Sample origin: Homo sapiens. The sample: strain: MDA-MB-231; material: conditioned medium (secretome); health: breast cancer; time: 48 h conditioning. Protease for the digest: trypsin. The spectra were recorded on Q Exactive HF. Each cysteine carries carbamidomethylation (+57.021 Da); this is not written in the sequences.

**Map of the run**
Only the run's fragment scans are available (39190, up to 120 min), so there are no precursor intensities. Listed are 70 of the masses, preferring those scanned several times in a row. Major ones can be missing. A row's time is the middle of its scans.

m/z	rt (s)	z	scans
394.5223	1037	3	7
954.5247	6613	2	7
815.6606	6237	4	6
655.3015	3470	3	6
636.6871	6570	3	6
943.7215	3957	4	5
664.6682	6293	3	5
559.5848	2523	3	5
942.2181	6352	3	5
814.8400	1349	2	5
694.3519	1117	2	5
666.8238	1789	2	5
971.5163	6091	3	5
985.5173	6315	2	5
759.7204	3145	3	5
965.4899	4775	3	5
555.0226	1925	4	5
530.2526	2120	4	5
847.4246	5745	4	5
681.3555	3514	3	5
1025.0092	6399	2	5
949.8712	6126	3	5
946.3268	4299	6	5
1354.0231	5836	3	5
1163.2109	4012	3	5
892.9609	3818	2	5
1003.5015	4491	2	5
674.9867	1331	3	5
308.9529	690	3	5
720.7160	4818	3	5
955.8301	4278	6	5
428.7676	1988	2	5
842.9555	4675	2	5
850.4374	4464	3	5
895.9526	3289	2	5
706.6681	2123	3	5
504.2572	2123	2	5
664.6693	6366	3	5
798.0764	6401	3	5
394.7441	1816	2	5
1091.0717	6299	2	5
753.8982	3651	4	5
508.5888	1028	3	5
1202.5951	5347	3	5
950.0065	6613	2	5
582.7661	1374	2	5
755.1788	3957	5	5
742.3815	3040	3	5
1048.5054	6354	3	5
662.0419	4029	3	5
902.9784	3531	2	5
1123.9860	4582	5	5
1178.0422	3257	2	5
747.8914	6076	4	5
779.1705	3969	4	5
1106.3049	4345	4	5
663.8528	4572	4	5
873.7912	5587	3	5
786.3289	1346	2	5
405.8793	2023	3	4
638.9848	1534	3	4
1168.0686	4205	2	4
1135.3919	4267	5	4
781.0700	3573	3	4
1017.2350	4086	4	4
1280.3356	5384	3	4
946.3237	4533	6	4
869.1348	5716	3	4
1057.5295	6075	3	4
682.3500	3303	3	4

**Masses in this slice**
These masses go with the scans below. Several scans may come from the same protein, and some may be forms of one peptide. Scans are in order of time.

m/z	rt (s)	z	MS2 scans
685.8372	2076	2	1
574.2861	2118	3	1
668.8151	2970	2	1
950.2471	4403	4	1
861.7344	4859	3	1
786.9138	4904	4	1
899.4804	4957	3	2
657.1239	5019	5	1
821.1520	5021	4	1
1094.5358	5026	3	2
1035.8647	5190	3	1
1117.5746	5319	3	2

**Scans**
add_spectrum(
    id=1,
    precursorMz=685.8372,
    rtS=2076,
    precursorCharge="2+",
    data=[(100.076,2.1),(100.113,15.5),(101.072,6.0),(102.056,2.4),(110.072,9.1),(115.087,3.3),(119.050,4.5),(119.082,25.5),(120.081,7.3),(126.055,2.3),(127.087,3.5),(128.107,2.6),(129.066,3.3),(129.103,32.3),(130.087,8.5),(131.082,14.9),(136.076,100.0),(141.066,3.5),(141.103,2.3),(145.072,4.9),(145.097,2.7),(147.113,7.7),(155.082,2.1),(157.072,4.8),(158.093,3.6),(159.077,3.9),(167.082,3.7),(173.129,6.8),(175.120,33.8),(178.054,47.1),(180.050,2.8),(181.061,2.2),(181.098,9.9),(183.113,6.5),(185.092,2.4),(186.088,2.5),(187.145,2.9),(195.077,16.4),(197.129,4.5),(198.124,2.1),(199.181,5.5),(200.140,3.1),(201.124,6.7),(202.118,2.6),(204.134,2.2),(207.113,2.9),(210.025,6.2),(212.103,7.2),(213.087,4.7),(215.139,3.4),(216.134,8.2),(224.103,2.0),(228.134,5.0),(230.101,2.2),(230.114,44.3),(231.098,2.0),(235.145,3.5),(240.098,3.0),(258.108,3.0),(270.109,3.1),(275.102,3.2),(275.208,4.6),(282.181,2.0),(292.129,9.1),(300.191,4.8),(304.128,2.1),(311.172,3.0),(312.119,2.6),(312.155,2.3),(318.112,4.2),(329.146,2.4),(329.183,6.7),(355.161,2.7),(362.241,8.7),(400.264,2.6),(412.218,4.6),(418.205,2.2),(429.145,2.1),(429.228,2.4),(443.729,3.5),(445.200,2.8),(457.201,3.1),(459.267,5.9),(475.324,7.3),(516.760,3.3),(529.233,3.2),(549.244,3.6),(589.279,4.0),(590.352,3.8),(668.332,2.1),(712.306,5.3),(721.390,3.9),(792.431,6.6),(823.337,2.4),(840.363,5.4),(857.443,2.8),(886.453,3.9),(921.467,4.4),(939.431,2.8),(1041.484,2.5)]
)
Matched peaks:
ion	m/z
y(1)+	147.11
y(2)+	275.21
y(3)+	362.24
y(4)+	475.32
y(5)+	590.35
y(6)+	721.39
y(7)+	792.43
y(8)+	921.47
b(2)+	159.08
y(1)-H2O+	129.10
y(1)-NH3+	130.09
y(9)-NH3++	516.76
b(2)-H2O+	141.07
b(3)-H2O+	304.13
a(2)+	131.08
int. AMD	318.11
int. QEA	329.15
Q immonium	101.07
E immonium	102.06
Y immonium	136.08
Peptide: SAYQEAMDISKK
Confidence: very high, 99%
Protein: 14-3-3 protein sigma (SFN, P31947)

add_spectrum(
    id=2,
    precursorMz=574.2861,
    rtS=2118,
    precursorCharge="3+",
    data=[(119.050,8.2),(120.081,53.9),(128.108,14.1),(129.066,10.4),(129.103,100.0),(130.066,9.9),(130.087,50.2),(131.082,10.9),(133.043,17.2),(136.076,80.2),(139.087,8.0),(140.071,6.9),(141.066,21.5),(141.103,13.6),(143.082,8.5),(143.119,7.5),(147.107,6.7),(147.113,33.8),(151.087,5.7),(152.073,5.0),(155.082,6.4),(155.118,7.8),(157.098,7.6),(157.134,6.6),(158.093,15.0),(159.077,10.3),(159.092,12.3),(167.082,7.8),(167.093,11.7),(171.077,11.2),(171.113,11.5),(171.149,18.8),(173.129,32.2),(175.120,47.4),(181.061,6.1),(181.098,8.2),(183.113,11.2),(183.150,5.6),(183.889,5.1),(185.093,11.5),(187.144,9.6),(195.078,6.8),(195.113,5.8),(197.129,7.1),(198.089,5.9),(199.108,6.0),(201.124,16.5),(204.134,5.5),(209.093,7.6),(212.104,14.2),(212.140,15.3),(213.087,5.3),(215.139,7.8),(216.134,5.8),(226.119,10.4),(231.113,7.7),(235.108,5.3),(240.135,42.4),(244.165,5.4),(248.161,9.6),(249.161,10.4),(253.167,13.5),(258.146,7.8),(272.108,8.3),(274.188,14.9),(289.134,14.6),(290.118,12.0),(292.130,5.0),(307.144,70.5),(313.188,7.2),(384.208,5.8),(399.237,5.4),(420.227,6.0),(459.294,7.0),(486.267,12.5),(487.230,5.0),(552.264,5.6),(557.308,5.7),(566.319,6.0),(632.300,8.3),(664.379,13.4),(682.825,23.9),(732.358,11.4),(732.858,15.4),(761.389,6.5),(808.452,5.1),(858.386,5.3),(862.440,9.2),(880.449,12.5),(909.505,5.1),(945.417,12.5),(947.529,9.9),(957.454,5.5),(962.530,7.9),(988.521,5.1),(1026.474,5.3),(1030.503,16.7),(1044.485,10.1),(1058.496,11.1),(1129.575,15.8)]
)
Matched peaks:
ion	m/z
y(1)+	147.11
y(2)+	307.14
y(3)+	420.23
y(11)++	632.30
y(12)++	682.83
y(13)++	732.36
b(2)+	159.08
b(3)+	258.15
y(1)-H2O+	129.10
y(1)-NH3+	130.09
y(2)-H2O+	289.13
y(2)-NH3+	290.12
b(2)-H2O+	141.07
b(3)-H2O+	240.14
a(2)+	131.08
int. TNDR	487.23
C(cam) immonium	133.04
W immonium	159.09
y(13)++ iso1	732.86
Peptide: GTVVTNDRWGAGSICK
Confidence: high, 90%
Protein: Plasma alpha-L-fucosidase (FUCA2, Q9BTY2)

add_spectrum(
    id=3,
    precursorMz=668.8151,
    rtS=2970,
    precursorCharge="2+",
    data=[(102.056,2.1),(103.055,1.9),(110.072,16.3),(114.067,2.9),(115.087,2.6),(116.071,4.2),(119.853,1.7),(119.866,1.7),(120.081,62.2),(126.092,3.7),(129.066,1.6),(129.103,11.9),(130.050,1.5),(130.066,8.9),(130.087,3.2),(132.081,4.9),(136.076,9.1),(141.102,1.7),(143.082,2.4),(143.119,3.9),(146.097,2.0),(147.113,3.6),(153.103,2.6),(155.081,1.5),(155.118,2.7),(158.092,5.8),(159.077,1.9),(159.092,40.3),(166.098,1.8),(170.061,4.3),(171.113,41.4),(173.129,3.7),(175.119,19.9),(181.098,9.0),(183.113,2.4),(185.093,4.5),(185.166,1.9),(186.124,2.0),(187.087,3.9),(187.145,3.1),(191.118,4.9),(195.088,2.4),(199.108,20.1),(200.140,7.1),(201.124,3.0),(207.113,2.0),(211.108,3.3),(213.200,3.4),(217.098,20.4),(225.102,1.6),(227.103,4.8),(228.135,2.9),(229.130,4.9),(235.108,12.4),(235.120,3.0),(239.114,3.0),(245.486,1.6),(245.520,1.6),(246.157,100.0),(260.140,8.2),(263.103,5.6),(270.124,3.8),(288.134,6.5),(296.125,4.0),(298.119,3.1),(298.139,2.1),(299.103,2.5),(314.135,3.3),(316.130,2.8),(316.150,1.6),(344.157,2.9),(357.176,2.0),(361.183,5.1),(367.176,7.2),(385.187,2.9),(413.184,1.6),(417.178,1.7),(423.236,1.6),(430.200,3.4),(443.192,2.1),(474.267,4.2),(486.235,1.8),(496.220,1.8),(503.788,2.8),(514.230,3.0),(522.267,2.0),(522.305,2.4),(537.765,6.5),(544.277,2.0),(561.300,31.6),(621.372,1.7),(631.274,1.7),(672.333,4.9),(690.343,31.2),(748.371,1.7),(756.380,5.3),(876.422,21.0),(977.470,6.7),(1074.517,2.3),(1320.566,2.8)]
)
Matched peaks:
ion	m/z
y(1)+	175.12
y(2)+	246.16
y(3)+	361.18
y(4)+	474.27
y(5)+	561.30
y(6)+	690.34
y(7)+	876.42
y(8)+	977.47
y(9)+	1074.52
y(9)++	537.77
b(2)+	263.10
y(1)-NH3+	158.09
y(2)-NH3+	229.13
y(3)-NH3+	344.16
y(5)-NH3+	544.28
y(6)-H2O+	672.33
y(7)-NH3++	430.20
b(4)-H2O+	443.19
a(2)+	235.11
int. PT-CO	171.11
int. SL-CO	173.13
int. PT-H2O	181.10
int. SL-H2O	183.11
int. PT	199.11
int. SL	201.12
int. TW-CO	260.14
int. TW-H2O	270.12
int. TW	288.13
int. DPT-H2O	296.13
int. WE-H2O	298.12
int. SLD-H2O	298.14
int. DPT	314.14
int. WE	316.13
int. SLD	316.15
int. PTW-H2O	367.18
int. PTW	385.19
int. TWE	417.18
int. PTWE	514.23
E immonium	102.06
F immonium	120.08
W immonium	159.09
Peptide: FDPTWESLDAR
Confidence: very high, 99%
Protein: Plasma alpha-L-fucosidase (FUCA2, Q9BTY2)

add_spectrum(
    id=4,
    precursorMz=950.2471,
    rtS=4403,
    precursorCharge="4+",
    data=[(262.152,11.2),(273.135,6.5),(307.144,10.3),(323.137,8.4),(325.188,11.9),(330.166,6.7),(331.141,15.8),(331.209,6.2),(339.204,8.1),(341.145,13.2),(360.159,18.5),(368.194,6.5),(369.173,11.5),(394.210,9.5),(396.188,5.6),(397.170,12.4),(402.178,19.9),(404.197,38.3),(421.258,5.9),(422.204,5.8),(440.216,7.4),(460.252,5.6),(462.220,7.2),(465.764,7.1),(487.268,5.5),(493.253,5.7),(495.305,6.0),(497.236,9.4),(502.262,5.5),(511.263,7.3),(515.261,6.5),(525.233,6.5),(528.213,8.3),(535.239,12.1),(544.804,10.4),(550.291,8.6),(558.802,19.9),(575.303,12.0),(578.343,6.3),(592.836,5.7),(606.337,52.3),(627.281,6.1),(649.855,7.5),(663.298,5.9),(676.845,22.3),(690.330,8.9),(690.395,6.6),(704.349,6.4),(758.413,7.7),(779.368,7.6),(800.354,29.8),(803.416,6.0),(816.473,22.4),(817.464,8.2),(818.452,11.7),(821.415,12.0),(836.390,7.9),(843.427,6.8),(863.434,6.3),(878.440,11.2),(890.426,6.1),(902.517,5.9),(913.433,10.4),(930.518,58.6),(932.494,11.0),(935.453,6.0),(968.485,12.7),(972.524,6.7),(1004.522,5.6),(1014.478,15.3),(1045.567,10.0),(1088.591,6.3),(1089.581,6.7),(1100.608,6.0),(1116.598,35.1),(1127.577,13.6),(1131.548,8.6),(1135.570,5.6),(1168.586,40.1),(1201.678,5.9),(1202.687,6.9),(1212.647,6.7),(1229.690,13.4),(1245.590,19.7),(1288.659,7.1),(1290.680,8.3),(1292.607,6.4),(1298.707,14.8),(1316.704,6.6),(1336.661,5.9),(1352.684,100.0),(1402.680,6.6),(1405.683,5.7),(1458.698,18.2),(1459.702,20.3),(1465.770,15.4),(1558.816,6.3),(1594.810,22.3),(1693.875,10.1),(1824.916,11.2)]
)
Matched peaks:
ion	m/z
y(2)+	307.14
y(3)+	404.20
y(4)+	535.24
y(5)+	663.30
y(6)+	800.35
y(7)+	913.43
y(8)+	1014.48
y(9)+	1127.58
y(11)+	1352.68
y(11)++	676.85
y(12)+	1465.77
y(13)+	1594.81
y(14)+	1693.88
y(15)+	1824.92
b(4)+	421.26
b(6)+	606.34
b(8)+	816.47
b(9)+	930.52
b(9)++	465.76
b(10)+	1116.60
b(10)++	558.80
b(11)+	1229.69
b(12)+	1316.70
b(10)-NH3++	550.29
b(11)-NH3+	1212.65
b(12)-H2O+	1298.71
b(12)-H2O++	649.86
a(6)+	578.34
a(9)+	902.52
int. PLN	325.19
int. SLE	330.17
int. QPL	339.20
int. MVE	360.16
int. PLNW	511.26
int. PQLTIH	690.40
Peptide: LLGHGQPLNWISLEQN(deam)GIMVELPQLTIHQMPCK with an M+2 precursor
Confidence: moderate, 65%
Close rivals: LLGHGQPLNWISLEQNGIMVELPQLTIHQMPCK with an M+3 precursor (very low, 20%)
Either deamidation, or the instrument picked a heavier isotope.
Protein: Plasma alpha-L-fucosidase (FUCA2, Q9BTY2)

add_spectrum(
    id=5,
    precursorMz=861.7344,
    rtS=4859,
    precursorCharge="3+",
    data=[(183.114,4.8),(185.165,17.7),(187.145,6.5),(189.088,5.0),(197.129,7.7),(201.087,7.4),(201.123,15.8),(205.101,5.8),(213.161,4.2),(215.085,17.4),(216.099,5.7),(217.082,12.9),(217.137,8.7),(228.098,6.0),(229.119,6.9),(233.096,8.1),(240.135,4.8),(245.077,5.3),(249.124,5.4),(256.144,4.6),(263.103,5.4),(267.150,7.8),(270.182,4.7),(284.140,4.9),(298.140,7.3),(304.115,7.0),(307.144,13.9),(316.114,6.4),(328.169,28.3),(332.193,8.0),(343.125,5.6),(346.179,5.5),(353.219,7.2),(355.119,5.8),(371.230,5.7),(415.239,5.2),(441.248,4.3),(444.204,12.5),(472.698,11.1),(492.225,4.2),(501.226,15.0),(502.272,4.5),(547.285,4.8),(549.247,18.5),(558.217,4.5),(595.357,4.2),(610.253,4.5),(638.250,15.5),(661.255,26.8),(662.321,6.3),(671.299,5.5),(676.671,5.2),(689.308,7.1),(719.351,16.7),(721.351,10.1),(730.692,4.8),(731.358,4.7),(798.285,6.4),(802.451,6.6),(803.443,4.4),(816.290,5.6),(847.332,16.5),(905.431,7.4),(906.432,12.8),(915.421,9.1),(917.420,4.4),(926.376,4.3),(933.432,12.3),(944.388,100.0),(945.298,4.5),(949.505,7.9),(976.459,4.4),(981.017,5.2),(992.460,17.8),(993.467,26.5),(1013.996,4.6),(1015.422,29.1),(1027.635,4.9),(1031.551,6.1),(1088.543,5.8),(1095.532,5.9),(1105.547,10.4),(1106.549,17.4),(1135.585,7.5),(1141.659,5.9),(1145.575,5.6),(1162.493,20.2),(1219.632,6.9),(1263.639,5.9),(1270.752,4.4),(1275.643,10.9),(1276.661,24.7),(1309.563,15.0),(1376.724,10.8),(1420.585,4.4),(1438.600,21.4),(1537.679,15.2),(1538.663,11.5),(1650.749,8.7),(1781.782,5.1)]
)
Matched peaks:
ion	m/z
y(2)+	307.14
y(3)+	444.20
y(4)+	501.23
y(5)+	661.26
y(6)+	847.33
y(7)+	944.39
y(7)++	472.70
y(8)+	1015.42
y(9)+	1162.49
y(10)+	1309.56
y(11)+	1438.60
y(12)+	1537.68
y(13)+	1650.75
y(14)+	1781.78
y(16)++	976.46
b(2)+	201.12
b(8)+	689.31
b(10)+	933.43
b(12)+	1145.58
y(11)-H2O+	1420.59
b(2)-H2O+	183.11
b(3)-H2O+	298.14
b(8)-H2O+	671.30
b(10)-H2O+	915.42
int. GSA	216.10
int. SDT	304.12
int. CGH	355.12
int. GLML	415.24
int. PWCGH	638.25
int. PWCGHC	798.29
Peptide: ISDTGSAGLMLVEFFAPWCGHCK
Confidence: very high, 99%
Protein: Protein disulfide-isomerase A3 (PDIA3, P30101)
Probably co-isolated: MTLVGIISWGLGCGQK, 2+, precursor 860.45. Ions: b(2)+ 233.10, y(3)+ 332.19, b(3)+ 346.18, y(4)+ 492.23, b(5)+ 502.27, y(5)+ 549.25, y(7)+ 719.35, y(8)+ 905.43, y(9)+ 992.46, y(10)+ 1105.55

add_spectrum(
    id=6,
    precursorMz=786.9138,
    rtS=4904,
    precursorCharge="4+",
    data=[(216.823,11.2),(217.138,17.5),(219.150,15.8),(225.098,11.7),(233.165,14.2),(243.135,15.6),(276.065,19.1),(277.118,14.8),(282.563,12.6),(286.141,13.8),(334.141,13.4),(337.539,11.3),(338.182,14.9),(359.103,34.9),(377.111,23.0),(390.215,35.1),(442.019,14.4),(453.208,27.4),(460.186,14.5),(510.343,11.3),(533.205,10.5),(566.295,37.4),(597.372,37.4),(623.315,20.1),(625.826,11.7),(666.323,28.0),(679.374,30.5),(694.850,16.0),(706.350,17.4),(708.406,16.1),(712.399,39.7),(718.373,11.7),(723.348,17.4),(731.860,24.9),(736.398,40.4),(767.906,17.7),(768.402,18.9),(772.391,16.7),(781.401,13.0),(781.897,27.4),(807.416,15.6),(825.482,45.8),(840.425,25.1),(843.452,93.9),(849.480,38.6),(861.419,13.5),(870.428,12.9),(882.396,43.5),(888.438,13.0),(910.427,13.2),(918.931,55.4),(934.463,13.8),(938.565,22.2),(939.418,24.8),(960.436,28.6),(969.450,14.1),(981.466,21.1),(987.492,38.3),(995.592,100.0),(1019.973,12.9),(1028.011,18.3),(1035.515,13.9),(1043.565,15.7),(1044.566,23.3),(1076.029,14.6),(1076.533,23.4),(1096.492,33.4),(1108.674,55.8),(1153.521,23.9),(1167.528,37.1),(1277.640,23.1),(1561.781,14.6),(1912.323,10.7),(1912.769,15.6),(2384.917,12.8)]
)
Matched peaks:
ion	m/z
y(4)+	510.34
y(5)+	597.37
y(6)+	712.40
y(7)+	825.48
y(8)+	938.57
y(9)+	995.59
y(10)+	1108.67
b(5)+	706.35
b(7)+	934.46
b(8)+	1035.52
b(10)+	1277.64
b(12)++	731.86
b(13)+	1561.78
b(13)++	781.40
b(14)++	861.42
b(15)++	918.93
b(16)++	969.45
b(11)-NH3++	694.85
b(12)-NH3++	723.35
b(13)-H2O++	772.39
b(15)-NH3++	910.43
b(16)-H2O++	960.44
int. SHL	338.18
int. CDT-H2O	359.10
int. CDT	377.11
int. LDSH	453.21
Peptide: EYREKVETELQGVCDTVLGLLDSHLIK
Confidence: very high, 99%
Protein: 14-3-3 protein sigma (SFN, P31947)

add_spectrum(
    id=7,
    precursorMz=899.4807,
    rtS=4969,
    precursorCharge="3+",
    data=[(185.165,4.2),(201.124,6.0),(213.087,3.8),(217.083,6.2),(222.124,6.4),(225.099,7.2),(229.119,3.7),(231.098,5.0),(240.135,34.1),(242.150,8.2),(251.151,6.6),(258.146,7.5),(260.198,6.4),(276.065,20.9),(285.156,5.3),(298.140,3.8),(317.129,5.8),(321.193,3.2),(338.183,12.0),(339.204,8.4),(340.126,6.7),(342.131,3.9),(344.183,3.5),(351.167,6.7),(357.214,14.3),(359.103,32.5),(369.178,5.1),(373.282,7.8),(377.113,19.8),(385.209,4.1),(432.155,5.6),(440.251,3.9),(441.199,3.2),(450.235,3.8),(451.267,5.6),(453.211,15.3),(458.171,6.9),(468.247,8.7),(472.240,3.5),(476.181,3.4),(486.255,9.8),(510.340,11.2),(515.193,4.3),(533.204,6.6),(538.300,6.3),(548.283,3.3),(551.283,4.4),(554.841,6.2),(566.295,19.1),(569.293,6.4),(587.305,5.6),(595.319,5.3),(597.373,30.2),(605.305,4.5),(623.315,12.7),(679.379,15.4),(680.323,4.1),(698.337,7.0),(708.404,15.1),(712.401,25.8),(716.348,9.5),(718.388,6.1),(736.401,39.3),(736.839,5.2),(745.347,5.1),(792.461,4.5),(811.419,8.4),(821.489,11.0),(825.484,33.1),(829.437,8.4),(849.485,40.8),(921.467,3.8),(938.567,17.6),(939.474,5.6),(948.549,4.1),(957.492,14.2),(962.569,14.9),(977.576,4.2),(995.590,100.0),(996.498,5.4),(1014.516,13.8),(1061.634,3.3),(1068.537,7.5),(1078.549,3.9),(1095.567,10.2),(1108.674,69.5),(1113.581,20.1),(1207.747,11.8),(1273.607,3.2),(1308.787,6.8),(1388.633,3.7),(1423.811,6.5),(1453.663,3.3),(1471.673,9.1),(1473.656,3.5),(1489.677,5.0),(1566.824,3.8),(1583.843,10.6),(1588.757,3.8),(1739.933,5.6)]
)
Compared with scan 6, this peptide measures about 448.21 Da lighter. Shared peaks include scan 6's y(4)+, y(5)+, y(6)+, y(7)+, y(8)+, y(9)+ and y(10)+. Shifted by that mass: scan 6's b(5)+ to 258.15 (b(2)+ here), b(7)+ to 486.26 (b(4)+ here), b(8)+ to 587.31 (b(5)+ here), b(10)+ to 829.44 (b(7)+ here), b(13)+ to 1113.58 (b(10)+ here).
Matched peaks:
ion	m/z
y(2)+	260.20
y(3)+	373.28
y(4)+	510.34
y(5)+	597.37
y(6)+	712.40
y(7)+	825.48
y(8)+	938.57
y(9)+	995.59
y(10)+	1108.67
y(10)++	554.84
y(11)+	1207.75
y(12)+	1308.79
y(13)+	1423.81
y(14)+	1583.84
y(16)+	1739.93
b(2)+	258.15
b(3)+	357.21
b(4)+	486.26
b(5)+	587.31
b(6)+	716.35
b(7)+	829.44
b(8)+	957.49
b(9)+	1014.52
b(10)+	1113.58
b(11)+	1273.61
b(12)+	1388.63
b(13)+	1489.68
b(13)++	745.35
b(14)+	1588.76
y(9)-H2O+	977.58
y(14)-NH3+	1566.82
b(2)-H2O+	240.14
b(3)-H2O+	339.20
b(4)-H2O+	468.25
b(5)-H2O+	569.29
b(6)-H2O+	698.34
b(7)-H2O+	811.42
b(8)-H2O+	939.47
b(9)-H2O+	996.50
b(10)-H2O+	1095.57
b(10)-H2O++	548.28
b(13)-H2O+	1471.67
b(13)-NH3++	736.84
int. TV	201.12
int. ET-H2O	213.09
int. DT	217.08
int. SH	225.10
int. VE	229.12
int. ET	231.10
int. LQ	242.15
int. HL	251.15
int. CD	276.07
int. QGV	285.16
int. GVC	317.13
int. SHL	338.18
int. DSH	340.13
int. TEL	344.18
int. CDT-H2O	359.10
int. CDT	377.11
int. GVCD	432.16
int. SHLI	451.27
int. LDSH	453.21
int. TELQ	472.24
int. VCDT	476.18
Peptide: EKVETELQGVCDTVLGLLDSHLIK
Confidence: very high, 99%
Protein: 14-3-3 protein sigma (SFN, P31947)

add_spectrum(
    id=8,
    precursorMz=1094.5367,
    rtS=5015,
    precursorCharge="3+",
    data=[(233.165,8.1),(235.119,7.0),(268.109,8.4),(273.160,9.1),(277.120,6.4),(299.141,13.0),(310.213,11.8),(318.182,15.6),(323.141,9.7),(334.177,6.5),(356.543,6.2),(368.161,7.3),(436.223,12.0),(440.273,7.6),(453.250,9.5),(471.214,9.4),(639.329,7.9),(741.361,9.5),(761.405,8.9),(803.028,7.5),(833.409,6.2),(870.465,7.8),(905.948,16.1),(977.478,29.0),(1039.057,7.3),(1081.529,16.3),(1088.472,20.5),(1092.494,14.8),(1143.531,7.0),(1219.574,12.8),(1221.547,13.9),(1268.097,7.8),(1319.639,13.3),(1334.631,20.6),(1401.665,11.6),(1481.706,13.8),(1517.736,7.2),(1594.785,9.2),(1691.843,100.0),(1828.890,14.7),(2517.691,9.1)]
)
Matched peaks:
ion	m/z
y(3)+	440.27
y(6)+	761.41
y(8)+	977.48
y(9)+	1092.49
y(10)+	1221.55
y(11)+	1334.63
y(12)+	1481.71
y(12)++	741.36
y(13)+	1594.79
y(14)+	1691.84
y(15)+	1828.89
y(17)++	1081.53
y(19)++	1219.57
y(21)++	1319.64
b(3)+	318.18
y(15)-H2O++	905.95
int. HP	235.12
int. FE	277.12
int. GLY	334.18
int. WFH	471.21
Peptide: FGLYYSLFEWFHPLFLEDESSSFHKR
Confidence: very high, 99%
Protein: Plasma alpha-L-fucosidase (FUCA2, Q9BTY2)

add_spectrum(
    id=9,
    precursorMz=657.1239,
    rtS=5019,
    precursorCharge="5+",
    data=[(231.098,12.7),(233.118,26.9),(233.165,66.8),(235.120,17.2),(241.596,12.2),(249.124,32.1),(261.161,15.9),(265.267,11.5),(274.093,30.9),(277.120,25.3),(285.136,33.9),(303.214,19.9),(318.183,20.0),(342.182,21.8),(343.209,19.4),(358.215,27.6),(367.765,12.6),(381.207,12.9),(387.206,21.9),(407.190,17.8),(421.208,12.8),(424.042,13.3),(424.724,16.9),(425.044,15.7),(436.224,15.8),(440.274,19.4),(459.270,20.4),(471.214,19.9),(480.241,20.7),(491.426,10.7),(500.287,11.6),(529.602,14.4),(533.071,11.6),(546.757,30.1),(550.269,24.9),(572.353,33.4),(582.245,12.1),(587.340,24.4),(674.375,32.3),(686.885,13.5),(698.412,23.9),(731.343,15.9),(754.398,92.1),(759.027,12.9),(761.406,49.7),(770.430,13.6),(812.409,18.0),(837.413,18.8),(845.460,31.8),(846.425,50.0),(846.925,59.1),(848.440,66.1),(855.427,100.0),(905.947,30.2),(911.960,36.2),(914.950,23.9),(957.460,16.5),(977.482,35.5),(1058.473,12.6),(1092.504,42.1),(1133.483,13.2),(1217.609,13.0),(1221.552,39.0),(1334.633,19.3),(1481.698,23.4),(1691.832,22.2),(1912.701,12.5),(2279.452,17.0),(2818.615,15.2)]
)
The same neutral mass as scan 8, in a different charge state and at about the same time. Recurring here: scan 8's y(3)+, y(6)+, y(8)+, y(9)+, y(10)+, y(11)+, y(12)+ and y(14)+.
Matched peaks:
ion	m/z
y(2)+	303.21
y(3)+	440.27
y(4)+	587.34
y(5)+	674.38
y(6)+	761.41
y(6)++	381.21
y(7)+	848.44
y(7)++	424.72
y(8)+	977.48
y(9)+	1092.50
y(9)++	546.76
y(10)+	1221.55
y(11)+	1334.63
y(12)+	1481.70
y(14)+	1691.83
y(14)++	846.43
y(15)++	914.95
b(3)+	318.18
b(6)+	731.34
y(8)-H2O++	480.24
y(14)-H2O++	837.41
y(15)-H2O++	905.95
int. PLF	358.22
int. WFH	471.21
y(14)++ iso1	846.93
Peptide: FGLYYSLFEWFHPLFLEDESSSFHKR
Confidence: very high, 99%
Protein: Plasma alpha-L-fucosidase (FUCA2, Q9BTY2)

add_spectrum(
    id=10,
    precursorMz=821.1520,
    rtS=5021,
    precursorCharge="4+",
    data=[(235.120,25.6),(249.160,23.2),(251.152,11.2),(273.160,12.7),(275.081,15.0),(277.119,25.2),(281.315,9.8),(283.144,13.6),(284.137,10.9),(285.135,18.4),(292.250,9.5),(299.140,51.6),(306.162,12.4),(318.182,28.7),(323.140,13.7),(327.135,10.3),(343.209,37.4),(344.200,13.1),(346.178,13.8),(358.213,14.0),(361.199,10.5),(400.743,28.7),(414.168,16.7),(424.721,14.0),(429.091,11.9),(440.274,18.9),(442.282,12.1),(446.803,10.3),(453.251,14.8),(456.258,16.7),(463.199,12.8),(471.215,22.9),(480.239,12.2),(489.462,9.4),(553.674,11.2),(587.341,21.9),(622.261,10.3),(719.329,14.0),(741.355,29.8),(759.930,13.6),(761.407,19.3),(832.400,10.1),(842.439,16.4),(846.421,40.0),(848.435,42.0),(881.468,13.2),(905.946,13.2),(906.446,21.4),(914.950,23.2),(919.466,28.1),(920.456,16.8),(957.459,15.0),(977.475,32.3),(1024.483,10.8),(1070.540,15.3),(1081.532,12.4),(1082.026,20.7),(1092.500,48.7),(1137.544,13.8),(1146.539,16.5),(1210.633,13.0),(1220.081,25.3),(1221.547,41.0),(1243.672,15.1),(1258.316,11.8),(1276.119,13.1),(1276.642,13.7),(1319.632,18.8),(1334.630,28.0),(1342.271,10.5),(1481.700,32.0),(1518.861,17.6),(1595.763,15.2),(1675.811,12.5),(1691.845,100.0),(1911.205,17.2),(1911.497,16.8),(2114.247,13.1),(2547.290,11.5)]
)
Same neutral mass as scan 9, in a different charge state and at about the same time. Shared peaks include scan 9's y(8)+, y(9)+, y(10)+, y(11)+, y(12)+, y(14)+, y(14)++ and y(15)++.
Matched peaks:
ion	m/z
y(3)+	440.27
y(4)+	587.34
y(6)+	761.41
y(7)+	848.44
y(7)++	424.72
y(8)+	977.48
y(9)+	1092.50
y(10)+	1221.55
y(11)+	1334.63
y(12)+	1481.70
y(12)++	741.36
y(14)+	1691.85
y(14)++	846.42
y(15)++	914.95
y(17)++	1081.53
y(20)++	1276.12
y(21)++	1319.63
b(3)+	318.18
y(8)-H2O++	480.24
y(15)-H2O++	905.95
y(15)-NH3++	906.45
y(18)-NH3++	1137.54
int. HP	235.12
int. FE	277.12
int. FH	285.14
int. YY-CO	299.14
int. YY	327.14
int. PLF	358.21
int. YYS	414.17
int. FEW	463.20
int. WFH	471.22
y(17)++ iso1	1082.03
Peptide: FGLYYSLFEWFHPLFLEDESSSFHKR
Confidence: very high, 99%
Protein: Plasma alpha-L-fucosidase (FUCA2, Q9BTY2)

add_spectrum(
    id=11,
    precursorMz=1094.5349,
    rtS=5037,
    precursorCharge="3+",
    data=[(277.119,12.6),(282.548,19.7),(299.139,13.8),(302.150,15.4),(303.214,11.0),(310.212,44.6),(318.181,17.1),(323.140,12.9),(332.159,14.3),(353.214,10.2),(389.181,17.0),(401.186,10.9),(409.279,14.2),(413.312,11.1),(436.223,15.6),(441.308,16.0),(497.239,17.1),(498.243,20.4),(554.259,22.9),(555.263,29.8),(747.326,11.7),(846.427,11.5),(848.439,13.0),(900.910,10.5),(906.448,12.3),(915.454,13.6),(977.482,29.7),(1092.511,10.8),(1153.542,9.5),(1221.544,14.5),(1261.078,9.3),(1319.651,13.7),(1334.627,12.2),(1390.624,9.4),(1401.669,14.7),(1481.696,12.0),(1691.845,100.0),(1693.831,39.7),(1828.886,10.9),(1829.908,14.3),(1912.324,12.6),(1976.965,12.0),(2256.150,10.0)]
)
Same neutral mass as scan 9, in a different charge state and at about the same time. Recurring here: that scan's y(7)+, y(8)+, y(9)+, y(10)+, y(11)+, y(12)+, y(14)+ and y(14)++.
Matched peaks:
ion	m/z
y(2)+	303.21
y(7)+	848.44
y(8)+	977.48
y(9)+	1092.51
y(10)+	1221.54
y(11)+	1334.63
y(12)+	1481.70
y(14)+	1691.85
y(14)++	846.43
y(15)+	1828.89
y(21)++	1319.65
b(3)+	318.18
b(20)++	1261.08
y(15)-NH3++	906.45
int. GLYY	497.24
Peptide: FGLYYSLFEWFHPLFLEDESSSFHKR
Confidence: high, 90%
Protein: Plasma alpha-L-fucosidase (FUCA2, Q9BTY2)

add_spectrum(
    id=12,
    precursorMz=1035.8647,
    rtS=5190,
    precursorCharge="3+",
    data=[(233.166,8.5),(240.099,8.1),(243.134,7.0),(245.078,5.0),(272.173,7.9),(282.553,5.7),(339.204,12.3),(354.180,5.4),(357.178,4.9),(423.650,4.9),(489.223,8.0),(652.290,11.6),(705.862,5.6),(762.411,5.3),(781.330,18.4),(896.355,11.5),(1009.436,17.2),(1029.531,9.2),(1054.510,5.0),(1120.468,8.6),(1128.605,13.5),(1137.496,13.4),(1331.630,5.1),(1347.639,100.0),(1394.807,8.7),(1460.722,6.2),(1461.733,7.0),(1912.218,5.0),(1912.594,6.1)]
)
Matched peaks:
ion	m/z
y(2)+	272.17
y(4)+	489.22
y(5)+	652.29
y(6)+	781.33
y(7)+	896.36
y(8)+	1009.44
y(9)+	1137.50
y(11)+	1347.64
y(12)+	1460.72
b(11)+	1029.53
b(12)+	1128.61
y(9)-NH3+	1120.47
a(2)+	233.17
int. LE	243.13
int. DE	245.08
int. PLQ	339.20
int. PAGQ	354.18
int. QLD	357.18
y(12)+ iso1	1461.73
Peptide: LFTSPAGQGLGVLEQFIPLQLDEYGCPR
Confidence: high, 90%
Protein: Cell surface hyaluronidase CEMIP2 (CEMIP2, Q9UHN6)

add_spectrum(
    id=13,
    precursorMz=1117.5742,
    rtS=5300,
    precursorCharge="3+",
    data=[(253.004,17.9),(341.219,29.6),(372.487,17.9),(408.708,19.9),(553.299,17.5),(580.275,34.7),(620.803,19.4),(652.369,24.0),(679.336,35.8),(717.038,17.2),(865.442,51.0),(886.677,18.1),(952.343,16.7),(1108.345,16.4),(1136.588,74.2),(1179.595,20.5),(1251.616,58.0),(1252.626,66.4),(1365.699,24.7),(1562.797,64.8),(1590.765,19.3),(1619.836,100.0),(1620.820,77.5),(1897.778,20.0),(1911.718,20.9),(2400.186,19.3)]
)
Matched peaks:
ion	m/z
y(4)+	580.28
y(5)+	679.34
y(7)+	865.44
y(10)+	1136.59
y(11)+	1251.62
y(14)+	1562.80
y(15)+	1619.84
b(3)+	341.22
y(22)-NH3++	1179.60
b(5)-H2O+	553.30
b(6)-H2O+	652.37
y(11)+ iso1	1252.63
Peptide: QLVETVSCGGNLLMNIGPTLDGTISVVFEER with an M+2 precursor
Confidence: high, 85%
Protein: Plasma alpha-L-fucosidase (FUCA2, Q9BTY2)

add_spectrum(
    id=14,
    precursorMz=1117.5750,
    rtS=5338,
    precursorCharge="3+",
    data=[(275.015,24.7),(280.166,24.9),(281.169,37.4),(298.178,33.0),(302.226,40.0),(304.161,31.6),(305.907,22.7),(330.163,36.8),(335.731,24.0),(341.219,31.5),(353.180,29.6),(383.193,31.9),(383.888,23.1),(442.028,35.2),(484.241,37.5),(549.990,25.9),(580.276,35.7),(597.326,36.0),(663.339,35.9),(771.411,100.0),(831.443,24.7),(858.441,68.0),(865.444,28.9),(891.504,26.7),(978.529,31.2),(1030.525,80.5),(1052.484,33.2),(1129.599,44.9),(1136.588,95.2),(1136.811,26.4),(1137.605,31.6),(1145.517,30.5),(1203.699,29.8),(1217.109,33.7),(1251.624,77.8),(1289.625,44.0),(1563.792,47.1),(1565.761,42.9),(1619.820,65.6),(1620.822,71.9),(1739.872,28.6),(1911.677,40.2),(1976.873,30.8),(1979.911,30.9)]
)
Matched peaks:
ion	m/z
y(2)+	304.16
y(4)+	580.28
y(7)+	865.44
y(8)+	978.53
y(10)+	1136.59
y(11)+	1251.62
y(15)+	1619.82
b(3)+	341.22
b(11)+	1145.52
y(16)-NH3++	858.44
int. PTLDG	484.24
y(15)+ iso1	1620.82
Peptide: QLVETVSCGGNLLMNIGPTLDGTISVVFEER with an M+2 precursor
Confidence: high, 85%
Protein: Plasma alpha-L-fucosidase (FUCA2, Q9BTY2)

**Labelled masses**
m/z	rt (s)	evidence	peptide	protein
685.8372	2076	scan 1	SAYQEAMDISKK	SFN
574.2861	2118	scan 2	GTVVTNDRWGAGSICK	FUCA2
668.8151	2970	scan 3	FDPTWESLDAR	FUCA2
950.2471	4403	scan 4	LLGHGQPLNWISLEQN(deam)GIMVELPQLTIHQMPCK with an M+2 precursor (uncertain)	FUCA2
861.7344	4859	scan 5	ISDTGSAGLMLVEFFAPWCGHCK	PDIA3
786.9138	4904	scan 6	EYREKVETELQGVCDTVLGLLDSHLIK	SFN
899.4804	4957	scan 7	EKVETELQGVCDTVLGLLDSHLIK	SFN
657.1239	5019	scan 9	FGLYYSLFEWFHPLFLEDESSSFHKR	FUCA2
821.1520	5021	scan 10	FGLYYSLFEWFHPLFLEDESSSFHKR	FUCA2
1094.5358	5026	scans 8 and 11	FGLYYSLFEWFHPLFLEDESSSFHKR	FUCA2
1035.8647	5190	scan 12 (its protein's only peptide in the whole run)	LFTSPAGQGLGVLEQFIPLQLDEYGCPR	CEMIP2 (rests on one peptide)
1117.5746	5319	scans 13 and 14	QLVETVSCGGNLLMNIGPTLDGTISVVFEER with an M+2 precursor	FUCA2

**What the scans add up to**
- Scans 1, 6 and 7: 3 peptides of 14-3-3 protein sigma (SFN, P31947). These scans cover residues 83-109 and 149-160 of its 248 residues.
- Scans 2, 3, 4, 8, 9, 10, 11, 13 and 14: 5 peptides of Plasma alpha-L-fucosidase (FUCA2, Q9BTY2). These scans cover residues 34-44, 177-202, 255-270, 322-352 and 424-456 of its 467 residues.